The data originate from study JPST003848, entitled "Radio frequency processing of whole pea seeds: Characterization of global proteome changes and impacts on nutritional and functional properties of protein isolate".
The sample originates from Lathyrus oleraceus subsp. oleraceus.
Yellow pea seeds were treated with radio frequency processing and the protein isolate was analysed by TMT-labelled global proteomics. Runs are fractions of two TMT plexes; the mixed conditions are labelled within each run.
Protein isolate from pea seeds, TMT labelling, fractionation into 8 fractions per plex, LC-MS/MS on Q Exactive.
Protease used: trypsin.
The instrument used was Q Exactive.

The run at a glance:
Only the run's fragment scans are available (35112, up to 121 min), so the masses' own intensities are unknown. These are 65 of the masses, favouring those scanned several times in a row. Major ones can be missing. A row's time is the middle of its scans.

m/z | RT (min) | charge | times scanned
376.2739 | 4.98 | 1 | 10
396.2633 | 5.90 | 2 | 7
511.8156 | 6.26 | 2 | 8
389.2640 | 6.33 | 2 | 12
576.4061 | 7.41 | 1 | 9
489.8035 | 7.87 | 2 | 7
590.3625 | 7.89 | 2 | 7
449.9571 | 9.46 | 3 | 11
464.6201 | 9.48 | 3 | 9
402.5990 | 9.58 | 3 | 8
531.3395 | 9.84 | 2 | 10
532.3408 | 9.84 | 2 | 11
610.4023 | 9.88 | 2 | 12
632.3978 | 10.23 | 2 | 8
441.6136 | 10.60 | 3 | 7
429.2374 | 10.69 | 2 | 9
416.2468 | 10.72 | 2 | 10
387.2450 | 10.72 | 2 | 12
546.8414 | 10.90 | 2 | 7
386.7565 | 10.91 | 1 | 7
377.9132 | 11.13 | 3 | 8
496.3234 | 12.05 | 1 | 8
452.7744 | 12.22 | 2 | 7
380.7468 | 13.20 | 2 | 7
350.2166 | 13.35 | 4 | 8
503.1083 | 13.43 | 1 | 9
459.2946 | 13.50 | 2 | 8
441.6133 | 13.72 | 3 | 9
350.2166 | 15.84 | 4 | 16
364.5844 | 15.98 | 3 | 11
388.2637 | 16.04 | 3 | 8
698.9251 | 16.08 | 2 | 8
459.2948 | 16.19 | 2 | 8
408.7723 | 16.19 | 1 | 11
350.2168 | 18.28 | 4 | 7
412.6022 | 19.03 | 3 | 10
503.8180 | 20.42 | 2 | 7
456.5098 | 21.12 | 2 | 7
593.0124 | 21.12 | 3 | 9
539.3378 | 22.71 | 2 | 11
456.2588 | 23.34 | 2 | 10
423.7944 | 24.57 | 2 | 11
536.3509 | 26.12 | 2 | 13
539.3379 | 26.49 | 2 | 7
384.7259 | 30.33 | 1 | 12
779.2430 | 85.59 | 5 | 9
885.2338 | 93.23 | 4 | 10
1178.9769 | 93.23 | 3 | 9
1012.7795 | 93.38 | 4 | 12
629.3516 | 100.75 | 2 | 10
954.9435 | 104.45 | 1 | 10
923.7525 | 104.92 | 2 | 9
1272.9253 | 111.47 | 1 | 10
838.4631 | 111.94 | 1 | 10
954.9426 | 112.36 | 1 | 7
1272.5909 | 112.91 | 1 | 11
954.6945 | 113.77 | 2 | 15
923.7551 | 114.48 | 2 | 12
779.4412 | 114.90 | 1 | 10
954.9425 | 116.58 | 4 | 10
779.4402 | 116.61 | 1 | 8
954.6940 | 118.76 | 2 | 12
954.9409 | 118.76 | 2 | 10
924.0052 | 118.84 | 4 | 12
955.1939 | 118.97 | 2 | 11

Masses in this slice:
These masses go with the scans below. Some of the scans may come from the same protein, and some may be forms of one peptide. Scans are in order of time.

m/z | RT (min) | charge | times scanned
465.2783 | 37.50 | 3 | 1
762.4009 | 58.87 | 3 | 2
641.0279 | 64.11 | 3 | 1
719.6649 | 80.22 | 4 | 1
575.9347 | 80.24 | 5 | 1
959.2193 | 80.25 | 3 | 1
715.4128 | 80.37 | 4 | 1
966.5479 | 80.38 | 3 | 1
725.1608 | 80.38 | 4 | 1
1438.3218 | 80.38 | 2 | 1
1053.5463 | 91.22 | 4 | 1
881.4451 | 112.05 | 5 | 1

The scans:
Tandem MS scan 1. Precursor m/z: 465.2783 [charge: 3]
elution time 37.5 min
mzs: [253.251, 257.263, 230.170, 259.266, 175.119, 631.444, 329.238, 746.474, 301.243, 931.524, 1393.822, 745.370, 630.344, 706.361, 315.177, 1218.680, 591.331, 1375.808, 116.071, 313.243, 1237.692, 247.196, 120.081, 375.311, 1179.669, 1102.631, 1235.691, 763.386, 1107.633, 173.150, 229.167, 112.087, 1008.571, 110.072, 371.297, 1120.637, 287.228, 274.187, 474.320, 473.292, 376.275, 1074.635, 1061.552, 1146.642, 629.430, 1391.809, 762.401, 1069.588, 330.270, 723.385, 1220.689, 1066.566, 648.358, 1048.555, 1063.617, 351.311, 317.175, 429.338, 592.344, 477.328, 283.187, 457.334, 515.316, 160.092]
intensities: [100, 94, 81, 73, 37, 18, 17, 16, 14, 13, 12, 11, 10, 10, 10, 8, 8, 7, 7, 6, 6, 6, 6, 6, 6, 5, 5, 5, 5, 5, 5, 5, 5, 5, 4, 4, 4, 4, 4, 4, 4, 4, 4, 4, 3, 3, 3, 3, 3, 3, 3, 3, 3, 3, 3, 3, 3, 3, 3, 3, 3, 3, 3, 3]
Plausible peptides:
* (tmt)-GFVDDK(tmt)VR - 75%
Protein: non-specific serine/threonine protein kinase (KIW84_060642, A0A9D5A5G8), if the peptide is right
Annotation: 230.17 cleaved tag, 175.12 y1, 631.44 y3, 746.47 y4, 1393.82 precursor, 745.37 b5-H2O, 630.34 b4-H2O, 120.08 imm F, 1102.63 b6-H2O, 763.39 b5, 1107.63 y7, 112.09 imm R-NH3, 1120.64 b6, 274.19 y2, 648.36 b4, 515.32 b3-H2O

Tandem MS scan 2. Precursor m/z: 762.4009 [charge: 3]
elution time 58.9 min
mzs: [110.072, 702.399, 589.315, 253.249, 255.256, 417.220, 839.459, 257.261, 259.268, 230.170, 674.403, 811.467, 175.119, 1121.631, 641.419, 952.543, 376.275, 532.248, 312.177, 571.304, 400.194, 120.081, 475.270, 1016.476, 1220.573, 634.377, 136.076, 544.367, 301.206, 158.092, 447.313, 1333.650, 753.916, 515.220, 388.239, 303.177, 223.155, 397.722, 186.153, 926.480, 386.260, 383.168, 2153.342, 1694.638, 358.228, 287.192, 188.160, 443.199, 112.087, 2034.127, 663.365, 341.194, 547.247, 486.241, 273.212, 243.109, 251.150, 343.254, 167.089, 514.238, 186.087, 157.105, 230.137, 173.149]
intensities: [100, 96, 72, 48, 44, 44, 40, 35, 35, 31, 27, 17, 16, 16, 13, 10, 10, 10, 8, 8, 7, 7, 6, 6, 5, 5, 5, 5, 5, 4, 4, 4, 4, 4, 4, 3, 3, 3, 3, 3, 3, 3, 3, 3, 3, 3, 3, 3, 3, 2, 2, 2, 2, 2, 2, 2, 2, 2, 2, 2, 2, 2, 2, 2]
Plausible peptides:
* (tmt)-ASSNLHLLGFGINAEN(deam)NQR - 99%
Protein: Cupin type-1 domain-containing protein (KIW84_056028, A0A9D4X1R0)
Annotation: 110.07 imm H, 702.40 b5, 589.32 b4, 417.22 y3, 839.46 b6, 230.17 cleaved tag, 674.40 a5, 811.47 a6, 175.12 y1, 952.54 b7, 532.25 y4, 571.30 b4-H2O, 400.19 y3-NH3, 120.08 imm F, 475.27 b3, 1016.48 y9, 1220.57 y11, 301.21 b1, 158.09 y1-NH3, 1333.65 y12, 515.22 y4-NH3, 388.24 b2, 303.18 y2, 223.16 int(LH-CO), 926.48 b16-NH3 2+, 112.09 imm R-NH3, 273.21 a1, 243.11 int(NQ), 251.15 int(LH), 514.24 y4-H2O, 186.09 int(NA)

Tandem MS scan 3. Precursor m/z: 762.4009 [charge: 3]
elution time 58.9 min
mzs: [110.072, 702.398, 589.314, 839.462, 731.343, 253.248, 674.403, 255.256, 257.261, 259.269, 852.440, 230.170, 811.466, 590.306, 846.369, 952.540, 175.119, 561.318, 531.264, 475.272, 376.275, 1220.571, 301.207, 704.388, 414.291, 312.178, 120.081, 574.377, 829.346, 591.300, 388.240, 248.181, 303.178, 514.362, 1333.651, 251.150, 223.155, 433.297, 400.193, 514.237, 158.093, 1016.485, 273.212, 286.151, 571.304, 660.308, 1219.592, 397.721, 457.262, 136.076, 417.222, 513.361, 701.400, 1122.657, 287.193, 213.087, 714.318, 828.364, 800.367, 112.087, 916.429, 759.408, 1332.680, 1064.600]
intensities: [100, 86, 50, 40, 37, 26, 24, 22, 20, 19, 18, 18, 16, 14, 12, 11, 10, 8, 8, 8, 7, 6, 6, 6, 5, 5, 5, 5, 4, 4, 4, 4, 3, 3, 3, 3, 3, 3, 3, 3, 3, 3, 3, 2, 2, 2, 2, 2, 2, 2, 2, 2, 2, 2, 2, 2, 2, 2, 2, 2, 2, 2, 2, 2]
The same precursor as scan 2 and at about the same time. A modification may sit on another residue here, which would move the fragments between the two sites. Recurring here: that scan's b6, b7, y1, y2, y3, y9, y11 and y12.
Plausible peptides:
* (tmt)-ASSNLHLLGFGIN(deam)AENNQR - 99%
Protein: Cupin type-1 domain-containing protein (KIW84_056028, A0A9D4X1R0)
Annotation: 110.07 imm H, 702.40 b5, 589.31 b4, 839.46 b6, 731.34 y6, 674.40 a5, 230.17 cleaved tag, 811.47 a6, 846.37 y7, 952.54 b7, 175.12 y1, 561.32 a4, 531.26 y4, 475.27 b3, 1220.57 y11, 301.21 b1, 120.08 imm F, 829.35 y7-NH3, 388.24 b2, 303.18 y2, 1333.65 y12, 251.15 int(LH), 223.16 int(LH-CO), 400.19 y3-NH3, 514.24 y4-NH3, 158.09 y1-NH3, 1016.49 y9, 273.21 a1, 286.15 y2-NH3, 571.30 b4-H2O, 660.31 y5, 457.26 b3-H2O, 417.22 y3, 1122.66 b9, 714.32 y6-NH3, 828.36 y7-H2O, 112.09 imm R-NH3

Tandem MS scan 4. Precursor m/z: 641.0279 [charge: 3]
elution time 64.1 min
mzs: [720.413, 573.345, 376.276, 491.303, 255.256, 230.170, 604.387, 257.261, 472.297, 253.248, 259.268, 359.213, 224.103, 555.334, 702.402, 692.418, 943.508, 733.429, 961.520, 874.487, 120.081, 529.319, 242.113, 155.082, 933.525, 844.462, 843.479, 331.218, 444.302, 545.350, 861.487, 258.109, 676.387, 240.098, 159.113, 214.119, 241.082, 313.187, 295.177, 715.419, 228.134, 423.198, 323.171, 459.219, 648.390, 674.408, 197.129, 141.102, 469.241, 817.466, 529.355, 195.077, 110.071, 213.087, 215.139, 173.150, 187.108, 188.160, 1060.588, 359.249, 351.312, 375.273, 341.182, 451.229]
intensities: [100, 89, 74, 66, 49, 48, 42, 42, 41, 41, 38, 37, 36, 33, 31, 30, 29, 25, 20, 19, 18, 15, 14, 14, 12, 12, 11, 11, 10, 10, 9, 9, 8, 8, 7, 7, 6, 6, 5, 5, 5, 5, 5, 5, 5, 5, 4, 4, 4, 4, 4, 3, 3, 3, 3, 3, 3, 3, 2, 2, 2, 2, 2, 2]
Plausible peptides:
* (tmt)-ELTFPGSVQEIDK(tmt) - 99%
Protein: Cupin type-1 domain-containing protein (KIW84_056028, A0A9D4X1R0)
Annotation: 720.41 b4, 573.35 b3, 376.28 y1, 491.30 y2, 230.17 cleaved tag, 604.39 y3, 472.30 b2, 359.21 b1, 224.10 int(PGS-H2O), 555.33 b3-H2O, 702.40 b4-H2O, 692.42 a4, 943.51 b7-H2O, 733.43 y4, 961.52 b7, 874.49 b6, 120.08 imm F, 242.11 int(PGS), 155.08 int(PG), 933.53 a7, 844.46 y5-NH3, 843.48 y5-H2O, 331.22 a1, 444.30 a2, 545.35 a3, 861.49 y5, 258.11 int(QE), 240.10 int(QE-H2O), 159.11 int(SV-CO), 715.42 y4-H2O, 228.13 int(VQ), 197.13 int(LT-H2O), 469.24 int(PGSVQ), 817.47 b5, 215.14 int(LT), 187.11 int(SV), 1060.59 b8, 359.25 y1-NH3, 341.18 int(PGSV)

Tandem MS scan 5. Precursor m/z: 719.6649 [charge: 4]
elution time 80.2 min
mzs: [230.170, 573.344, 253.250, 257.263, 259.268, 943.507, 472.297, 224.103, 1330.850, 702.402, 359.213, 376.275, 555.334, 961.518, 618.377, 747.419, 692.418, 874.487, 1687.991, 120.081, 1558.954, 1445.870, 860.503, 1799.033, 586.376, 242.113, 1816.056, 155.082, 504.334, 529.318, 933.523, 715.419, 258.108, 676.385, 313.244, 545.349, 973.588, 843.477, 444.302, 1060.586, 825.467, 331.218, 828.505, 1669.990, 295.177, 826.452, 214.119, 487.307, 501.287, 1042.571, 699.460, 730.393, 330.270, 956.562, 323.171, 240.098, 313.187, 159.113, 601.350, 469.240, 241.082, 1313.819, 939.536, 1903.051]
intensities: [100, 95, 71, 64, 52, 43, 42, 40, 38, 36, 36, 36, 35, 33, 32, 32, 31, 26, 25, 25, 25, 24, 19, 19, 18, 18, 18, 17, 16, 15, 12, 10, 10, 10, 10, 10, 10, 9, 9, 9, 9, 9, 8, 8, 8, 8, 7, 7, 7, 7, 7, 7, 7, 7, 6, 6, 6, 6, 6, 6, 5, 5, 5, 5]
Against scan 4, this peptide measures about 954.57 Da heavier. The peaks in common include that scan's b1, b2, b3, b6, b7, b8 and y1. Shifted by that mass: that scan's y2 to 1445.87 (y8 here), y3 to 1558.95 (y9 here), y4 to 1687.99 (y10 here), y5 to 1816.06 (y11 here).
Plausible peptides:
* (tmt)-ELTFPGSVQEIDK(tmt)LLENQK(tmt) - 99%
Protein: Cupin type-1 domain-containing protein (KIW84_056028, A0A9D4X1R0)
Annotation: 230.17 cleaved tag, 573.34 b3, 943.51 b7-H2O, 472.30 b2, 224.10 int(PGS-H2O), 1330.85 y7, 702.40 b4-H2O, 359.21 b1, 376.28 y1, 555.33 b3-H2O, 961.52 b7, 618.38 y3, 747.42 y4, 874.49 b6, 1687.99 y10, 120.08 imm F, 1558.95 y9, 1445.87 y8, 860.50 y5, 1799.03 y11-NH3, 586.38 int(IDK(tmt)), 242.11 int(PGS), 1816.06 y11, 155.08 int(PG), 504.33 y2, 933.52 a7, 715.42 int(EIDK(tmt)), 258.11 int(QE), 545.35 a3, 973.59 y6, 843.48 y5-NH3, 444.30 a2, 1060.59 b8, 331.22 a1, 1669.99 y10-H2O, 1042.57 b8-H2O, 699.46 int(IDK(tmt)L), 730.39 y4-NH3, 956.56 y6-NH3, 240.10 int(QE-H2O), 601.35 y3-NH3, 469.24 int(PGSVQ), 1313.82 y7-NH3, 1903.05 b13

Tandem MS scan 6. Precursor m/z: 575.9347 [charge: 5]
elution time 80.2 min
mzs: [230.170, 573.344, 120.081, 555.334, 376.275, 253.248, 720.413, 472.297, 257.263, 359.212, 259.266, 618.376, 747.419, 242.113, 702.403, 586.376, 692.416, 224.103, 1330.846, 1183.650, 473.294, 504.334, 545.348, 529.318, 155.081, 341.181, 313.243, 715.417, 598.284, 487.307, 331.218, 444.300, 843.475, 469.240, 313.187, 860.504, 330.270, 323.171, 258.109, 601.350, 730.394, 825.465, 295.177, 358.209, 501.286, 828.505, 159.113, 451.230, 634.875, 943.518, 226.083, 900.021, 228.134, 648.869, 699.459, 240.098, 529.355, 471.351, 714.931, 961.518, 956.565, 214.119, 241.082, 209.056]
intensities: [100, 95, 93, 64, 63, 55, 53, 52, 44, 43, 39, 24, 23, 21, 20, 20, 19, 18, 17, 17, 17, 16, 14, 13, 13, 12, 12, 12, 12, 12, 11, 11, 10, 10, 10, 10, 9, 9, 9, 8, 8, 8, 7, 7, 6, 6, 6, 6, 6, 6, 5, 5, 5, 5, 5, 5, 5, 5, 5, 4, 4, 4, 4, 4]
Same neutral mass as scan 5, in a different charge state and at about the same time. The peaks in common include scan 5's b3, b7, y1, y2, y3, y4, y5 and y7.
Plausible peptides:
* (tmt)-ELTFPGSVQEIDK(tmt)LLENQK(tmt) - 99%
Protein: Cupin type-1 domain-containing protein (KIW84_056028, A0A9D4X1R0)
Annotation: 230.17 cleaved tag, 573.34 b3, 120.08 imm F, 555.33 b3-H2O, 376.28 y1, 720.41 b4, 472.30 b2, 359.21 b1, 618.38 y3, 747.42 y4, 242.11 int(PGS), 702.40 b4-H2O, 586.38 int(IDK(tmt)), 692.42 a4, 224.10 int(PGS-H2O), 1330.85 y7, 473.29 int(DK(tmt)), 504.33 y2, 545.35 a3, 155.08 int(PG), 341.18 int(PGSV), 715.42 int(EIDK(tmt)), 598.28 int(PGSVQE), 331.22 a1, 444.30 a2, 843.48 y5-NH3, 469.24 int(PGSVQ), 860.50 y5, 258.11 int(QE), 601.35 y3-NH3, 730.39 y4-NH3, 900.02 y11-NH3 2+, 228.13 int(VQ), 699.46 int(IDK(tmt)L), 240.10 int(QE-H2O), 471.35 int(K(tmt)L), 714.93 y8-NH3 2+, 961.52 b7, 956.57 y6-NH3

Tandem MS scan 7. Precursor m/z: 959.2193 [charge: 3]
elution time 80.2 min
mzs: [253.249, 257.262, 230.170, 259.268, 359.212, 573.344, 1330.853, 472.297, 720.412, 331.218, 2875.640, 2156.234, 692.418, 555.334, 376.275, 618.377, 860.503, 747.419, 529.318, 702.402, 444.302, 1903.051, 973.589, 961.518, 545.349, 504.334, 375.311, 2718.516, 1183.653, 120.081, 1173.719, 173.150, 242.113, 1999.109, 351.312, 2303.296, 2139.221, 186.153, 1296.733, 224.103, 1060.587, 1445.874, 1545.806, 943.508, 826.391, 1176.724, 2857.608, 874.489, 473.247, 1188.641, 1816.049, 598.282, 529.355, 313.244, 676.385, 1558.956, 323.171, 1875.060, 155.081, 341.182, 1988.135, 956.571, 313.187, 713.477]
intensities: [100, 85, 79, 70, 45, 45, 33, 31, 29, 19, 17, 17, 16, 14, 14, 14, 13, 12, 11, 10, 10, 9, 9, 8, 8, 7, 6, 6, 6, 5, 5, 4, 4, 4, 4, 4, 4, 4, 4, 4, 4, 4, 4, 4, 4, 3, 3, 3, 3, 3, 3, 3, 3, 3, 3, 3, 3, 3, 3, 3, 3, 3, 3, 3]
The same neutral mass as scan 6, at another charge and at about the same time. Shared peaks include scan 6's b4, b7, y1, y2, y3, y4, y5 and y7.
Plausible peptides:
* (tmt)-ELTFPGSVQEIDK(tmt)LLENQK(tmt) - 99%
Protein: Cupin type-1 domain-containing protein (KIW84_056028, A0A9D4X1R0)
Annotation: 230.17 cleaved tag, 359.21 b1, 573.34 b3, 1330.85 y7, 472.30 b2, 720.41 b4, 331.22 a1, 2875.64 precursor, 2156.23 y15, 692.42 a4, 555.33 b3-H2O, 376.28 y1, 618.38 y3, 860.50 y5, 747.42 y4, 702.40 b4-H2O, 444.30 a2, 1903.05 b13, 973.59 y6, 961.52 b7, 545.35 a3, 504.33 y2, 120.08 imm F, 242.11 int(PGS), 1999.11 b14-NH3, 2303.30 y16, 2139.22 y15-NH3, 224.10 int(PGS-H2O), 1060.59 b8, 1445.87 y8, 1545.81 b12, 943.51 b7-H2O, 874.49 b6, 1188.64 b9, 1816.05 y11, 598.28 int(PGSVQE), 1558.96 y9, 1875.06 a13, 155.08 int(PG), 341.18 int(PGSV), 713.48 int(K(tmt)LLE)

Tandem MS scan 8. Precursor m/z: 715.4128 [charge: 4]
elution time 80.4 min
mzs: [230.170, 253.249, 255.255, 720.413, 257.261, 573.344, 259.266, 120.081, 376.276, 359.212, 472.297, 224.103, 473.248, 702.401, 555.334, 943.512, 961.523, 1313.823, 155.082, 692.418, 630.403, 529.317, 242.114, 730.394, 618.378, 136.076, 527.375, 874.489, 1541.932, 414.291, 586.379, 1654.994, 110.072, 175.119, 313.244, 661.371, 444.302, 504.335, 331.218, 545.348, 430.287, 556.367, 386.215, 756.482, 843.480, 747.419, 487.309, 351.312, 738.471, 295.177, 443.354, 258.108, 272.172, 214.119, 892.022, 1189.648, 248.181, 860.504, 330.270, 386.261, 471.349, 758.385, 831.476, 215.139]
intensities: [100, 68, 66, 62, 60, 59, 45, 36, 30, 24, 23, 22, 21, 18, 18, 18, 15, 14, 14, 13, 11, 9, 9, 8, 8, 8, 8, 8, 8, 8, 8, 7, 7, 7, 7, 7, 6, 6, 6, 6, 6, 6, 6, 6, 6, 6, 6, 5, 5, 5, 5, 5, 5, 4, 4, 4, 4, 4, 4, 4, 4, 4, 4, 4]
Plausible peptides: unknown

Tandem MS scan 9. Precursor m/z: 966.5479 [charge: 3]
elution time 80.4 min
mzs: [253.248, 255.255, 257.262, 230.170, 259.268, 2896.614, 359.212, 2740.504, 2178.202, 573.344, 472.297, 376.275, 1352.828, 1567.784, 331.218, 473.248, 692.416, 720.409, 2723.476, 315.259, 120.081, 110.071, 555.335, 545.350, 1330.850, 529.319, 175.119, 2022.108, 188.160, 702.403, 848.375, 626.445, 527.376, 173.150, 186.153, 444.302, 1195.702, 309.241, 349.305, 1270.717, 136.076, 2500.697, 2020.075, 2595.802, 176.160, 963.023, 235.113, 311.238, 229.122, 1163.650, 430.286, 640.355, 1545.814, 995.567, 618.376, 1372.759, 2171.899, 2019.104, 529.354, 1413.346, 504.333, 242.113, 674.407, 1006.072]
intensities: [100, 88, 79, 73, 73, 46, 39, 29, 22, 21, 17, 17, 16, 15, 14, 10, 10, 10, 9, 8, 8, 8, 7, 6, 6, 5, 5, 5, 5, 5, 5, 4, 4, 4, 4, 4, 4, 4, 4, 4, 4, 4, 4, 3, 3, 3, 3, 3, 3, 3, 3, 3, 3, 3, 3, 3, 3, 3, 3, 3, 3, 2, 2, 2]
Compared with scan 6, this peptide measures about 21.98 Da heavier. Shared peaks include that scan's b1, b2, b3, b4, y1, y2, y3 and y7.
Plausible peptides:
* (tmt)-ELTFPGSVQEIDK(tmt)LLENQK(tmt) with a sodium ion in place of a proton (+21.982 Da) (unlocalised) - 90%
Protein: Cupin type-1 domain-containing protein (KIW84_056028, A0A9D4X1R0)
Annotation: 230.17 cleaved tag, 359.21 b1, 2178.20 y15, 573.34 b3, 472.30 b2, 376.28 y1, 1567.78 b12, 331.22 a1, 692.42 a4, 720.41 b4, 120.08 imm F, 555.34 b3-H2O, 545.35 a3, 1330.85 y7, 702.40 b4-H2O, 444.30 a2, 963.02 b13 2+, 618.38 y3, 504.33 y2, 242.11 int(PGS)

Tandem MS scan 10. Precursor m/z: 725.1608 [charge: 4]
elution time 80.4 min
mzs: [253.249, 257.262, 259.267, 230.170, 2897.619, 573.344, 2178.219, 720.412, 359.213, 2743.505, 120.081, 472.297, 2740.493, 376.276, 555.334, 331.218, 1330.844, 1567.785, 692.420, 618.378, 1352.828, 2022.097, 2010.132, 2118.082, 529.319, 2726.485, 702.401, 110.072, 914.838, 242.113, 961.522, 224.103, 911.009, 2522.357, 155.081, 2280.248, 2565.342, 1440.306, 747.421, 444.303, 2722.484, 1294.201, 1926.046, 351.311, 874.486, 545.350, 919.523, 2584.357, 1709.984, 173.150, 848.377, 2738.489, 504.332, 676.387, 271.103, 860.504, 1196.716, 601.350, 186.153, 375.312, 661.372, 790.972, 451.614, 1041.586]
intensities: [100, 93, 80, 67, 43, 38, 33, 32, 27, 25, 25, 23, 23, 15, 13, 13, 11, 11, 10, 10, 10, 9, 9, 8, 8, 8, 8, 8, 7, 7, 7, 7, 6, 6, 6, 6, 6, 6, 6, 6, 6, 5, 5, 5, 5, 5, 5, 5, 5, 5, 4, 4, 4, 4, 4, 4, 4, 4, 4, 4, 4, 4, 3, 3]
Same neutral mass as scan 9, in a different charge state and at about the same time. A modification may sit on another residue here, which would move the fragments between the two sites. Shared peaks include that scan's b3, b4, b12, y1, y2, y3, y7 and y15.
Plausible peptides:
* (tmt)-ELTFPGSVQEIDK(tmt)LLENQK(tmt) and a sodium ion in place of a proton (+21.982 Da), position not fixed by the fragments - 90%
Protein: Cupin type-1 domain-containing protein (KIW84_056028, A0A9D4X1R0)
Annotation: 230.17 cleaved tag, 2897.62 precursor, 573.34 b3, 2178.22 y15, 720.41 b4, 359.21 b1, 120.08 imm F, 472.30 b2, 376.28 y1, 555.33 b3-H2O, 331.22 a1, 1330.84 y7, 1567.79 b12, 692.42 a4, 618.38 y3, 702.40 b4-H2O, 242.11 int(PGS), 961.52 b7, 224.10 int(PGS-H2O), 911.01 y11-NH3 2+, 2522.36 b18, 2280.25 b16, 747.42 y4, 444.30 a2, 874.49 b6, 545.35 a3, 919.52 y11 2+, 1709.98 y10, 504.33 y2, 860.50 y5, 601.35 y3-NH3, 790.97 y9 2+

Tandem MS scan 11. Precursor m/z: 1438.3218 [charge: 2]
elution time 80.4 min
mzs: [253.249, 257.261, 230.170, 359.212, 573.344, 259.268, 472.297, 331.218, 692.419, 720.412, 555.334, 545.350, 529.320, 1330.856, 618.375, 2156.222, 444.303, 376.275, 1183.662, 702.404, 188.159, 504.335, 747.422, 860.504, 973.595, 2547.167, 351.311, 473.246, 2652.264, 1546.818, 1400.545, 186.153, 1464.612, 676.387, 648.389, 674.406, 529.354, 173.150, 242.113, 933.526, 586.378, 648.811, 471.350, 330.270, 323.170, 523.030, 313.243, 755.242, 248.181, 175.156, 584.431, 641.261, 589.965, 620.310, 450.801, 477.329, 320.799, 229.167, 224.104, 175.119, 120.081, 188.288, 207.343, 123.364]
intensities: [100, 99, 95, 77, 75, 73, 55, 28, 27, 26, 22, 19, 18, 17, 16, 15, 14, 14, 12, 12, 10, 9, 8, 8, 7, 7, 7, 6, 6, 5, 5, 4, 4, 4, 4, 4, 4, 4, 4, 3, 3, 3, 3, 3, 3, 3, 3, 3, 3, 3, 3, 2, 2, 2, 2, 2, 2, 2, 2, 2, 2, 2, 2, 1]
The same neutral mass as scan 5, in a different charge state and at about the same time. Shared peaks include that scan's b3, y1, y2, y3, y4, y5, y6 and y7.
Plausible peptides:
* (tmt)-ELTFPGSVQEIDK(tmt)LLENQK(tmt) - 99%
Protein: Cupin type-1 domain-containing protein (KIW84_056028, A0A9D4X1R0)
Annotation: 230.17 cleaved tag, 359.21 b1, 573.34 b3, 472.30 b2, 331.22 a1, 692.42 a4, 720.41 b4, 555.33 b3-H2O, 545.35 a3, 1330.86 y7, 618.38 y3, 2156.22 y15, 444.30 a2, 376.28 y1, 702.40 b4-H2O, 504.34 y2, 747.42 y4, 860.50 y5, 973.60 y6, 242.11 int(PGS), 586.38 int(IDK(tmt)), 471.35 int(K(tmt)L), 584.43 int(K(tmt)LL), 224.10 int(PGS-H2O), 120.08 imm F

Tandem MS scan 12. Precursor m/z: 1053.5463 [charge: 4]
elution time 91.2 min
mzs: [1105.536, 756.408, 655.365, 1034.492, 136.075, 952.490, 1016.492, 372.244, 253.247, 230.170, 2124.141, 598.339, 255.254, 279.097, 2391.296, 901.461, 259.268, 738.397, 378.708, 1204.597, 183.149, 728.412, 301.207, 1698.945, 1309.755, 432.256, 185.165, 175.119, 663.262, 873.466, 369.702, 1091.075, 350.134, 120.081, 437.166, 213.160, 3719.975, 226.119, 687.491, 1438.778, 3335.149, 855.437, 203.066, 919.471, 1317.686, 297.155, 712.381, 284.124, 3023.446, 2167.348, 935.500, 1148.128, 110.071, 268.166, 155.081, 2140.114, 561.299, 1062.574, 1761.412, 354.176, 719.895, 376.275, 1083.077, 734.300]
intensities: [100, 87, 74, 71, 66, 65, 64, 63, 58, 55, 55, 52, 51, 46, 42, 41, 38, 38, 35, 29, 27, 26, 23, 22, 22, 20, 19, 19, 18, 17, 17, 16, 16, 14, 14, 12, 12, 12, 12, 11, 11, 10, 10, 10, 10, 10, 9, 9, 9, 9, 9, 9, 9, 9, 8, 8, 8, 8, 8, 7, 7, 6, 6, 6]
Plausible peptides:
* (tmt)-AAPEGTYDAVIVDSSDPIGPAQELFEK(tmt)PFFESVAR - 99%
Protein: Spermidine synthase 1 (SPDSYN1, Q9ZTR1)
Annotation: 1105.54 b9, 756.41 b6, 655.37 b5, 1034.49 b8, 136.08 imm Y, 952.49 y8, 1016.49 b8-H2O, 372.24 b2, 230.17 cleaved tag, 2124.14 y16, 598.34 b4, 279.10 int(YD), 2391.30 y19, 901.46 b7-H2O, 738.40 b6-H2O, 1204.60 b10, 728.41 a6, 301.21 b1, 1698.95 y12, 1309.76 y9, 432.26 y4, 185.17 int(VI-CO), 175.12 y1, 663.26 int(PEGTYD), 1091.08 y17 2+, 350.13 int(YDA), 120.08 imm F, 437.17 int(GTYD), 213.16 int(VI), 226.12 int(GPA), 1438.78 y10, 855.44 y7, 203.07 int(DS), 919.47 b7, 1317.69 b11, 297.16 int(PAQ), 284.12 int(PEG), 268.17 int(PIG), 155.08 int(GP), 561.30 y5, 1062.57 y16 2+, 354.18 int(GPAQ), 719.90 y10 2+

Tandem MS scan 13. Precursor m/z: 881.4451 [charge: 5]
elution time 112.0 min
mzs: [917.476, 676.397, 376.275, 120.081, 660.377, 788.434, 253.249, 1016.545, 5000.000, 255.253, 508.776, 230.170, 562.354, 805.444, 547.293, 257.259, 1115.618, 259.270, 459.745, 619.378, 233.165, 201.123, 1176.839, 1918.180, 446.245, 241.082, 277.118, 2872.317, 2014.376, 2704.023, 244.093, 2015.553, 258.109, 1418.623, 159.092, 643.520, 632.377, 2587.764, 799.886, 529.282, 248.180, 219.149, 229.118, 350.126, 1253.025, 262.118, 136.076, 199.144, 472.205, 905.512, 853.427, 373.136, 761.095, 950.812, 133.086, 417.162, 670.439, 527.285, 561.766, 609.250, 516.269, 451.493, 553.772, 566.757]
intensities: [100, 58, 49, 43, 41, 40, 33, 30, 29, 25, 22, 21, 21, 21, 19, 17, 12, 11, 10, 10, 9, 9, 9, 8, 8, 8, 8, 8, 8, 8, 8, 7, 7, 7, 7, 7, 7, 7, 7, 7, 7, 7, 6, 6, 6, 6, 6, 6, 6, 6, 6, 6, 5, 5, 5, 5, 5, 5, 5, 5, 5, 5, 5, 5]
Plausible peptides:
* (tmt)-SETLQEVVVETGEENEEVVFNADSVLFEFVEGGWK(tmt) - 90%
Protein: RanBD1 domain-containing protein (KIW84_077119, A0A9D4W018)
Annotation: 917.48 b6, 676.40 y4, 376.28 y1, 120.08 imm F, 660.38 b4, 788.43 b5, 1016.55 b7, 230.17 cleaved tag, 562.35 y2, 805.44 y5, 547.29 b3, 1115.62 b8, 619.38 y3, 201.12 int(EV-CO), 446.25 b2, 277.12 int(FE), 244.09 int(EN), 258.11 int(QE), 159.09 imm W, 632.38 a4, 529.28 b3-H2O, 229.12 int(EV), 262.12 int(FN), 199.14 int(VV), 472.21 int(NEEV), 373.14 int(EEN), 417.16 int(ETGE)

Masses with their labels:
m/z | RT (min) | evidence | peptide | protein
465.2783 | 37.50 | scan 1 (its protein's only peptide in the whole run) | (tmt)-GFVDDK(tmt)VR (uncertain) | non-specific serine/threonine protein kinase (A0A9D5A5G8), if the peptide is right (rests on one peptide)
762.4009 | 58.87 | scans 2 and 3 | (tmt)-ASSNLHLLGFGIN(deam)AENNQR | Cupin type-1 domain-containing protein (A0A9D4X1R0)
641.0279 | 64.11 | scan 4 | (tmt)-ELTFPGSVQEIDK(tmt) | Cupin type-1 domain-containing protein (A0A9D4X1R0)
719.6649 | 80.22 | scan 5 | (tmt)-ELTFPGSVQEIDK(tmt)LLENQK(tmt) | Cupin type-1 domain-containing protein (A0A9D4X1R0)
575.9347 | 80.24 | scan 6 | (tmt)-ELTFPGSVQEIDK(tmt)LLENQK(tmt) | Cupin type-1 domain-containing protein (A0A9D4X1R0)
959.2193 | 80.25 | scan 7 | (tmt)-ELTFPGSVQEIDK(tmt)LLENQK(tmt) | Cupin type-1 domain-containing protein (A0A9D4X1R0)
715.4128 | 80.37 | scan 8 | unknown | -
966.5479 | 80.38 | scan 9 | (tmt)-ELTFPGSVQEIDK(tmt)LLENQK(tmt) with a sodium ion in place of a proton (+21.982 Da); the site is not settled | Cupin type-1 domain-containing protein (A0A9D4X1R0)
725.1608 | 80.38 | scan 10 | (tmt)-ELTFPGSVQEIDK(tmt)LLENQK(tmt) + a sodium ion in place of a proton (+21.982 Da) (site open) | Cupin type-1 domain-containing protein (A0A9D4X1R0)
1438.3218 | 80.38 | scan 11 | (tmt)-ELTFPGSVQEIDK(tmt)LLENQK(tmt) | Cupin type-1 domain-containing protein (A0A9D4X1R0)
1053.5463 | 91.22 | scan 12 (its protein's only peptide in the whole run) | (tmt)-AAPEGTYDAVIVDSSDPIGPAQELFEK(tmt)PFFESVAR | SPDSYN1 (rests on one peptide)
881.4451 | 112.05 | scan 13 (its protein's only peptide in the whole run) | (tmt)-SETLQEVVVETGEENEEVVFNADSVLFEFVEGGWK(tmt) | RanBD1 domain-containing protein (A0A9D4W018) (rests on one peptide)

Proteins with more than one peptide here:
- Scans 2, 3, 4, 5, 6, 7, 9, 10 and 11: 3 peptides of Cupin type-1 domain-containing protein (KIW84_056028, A0A9D4X1R0). These scans cover residues 377-395 and 415-433 of its 463 residues.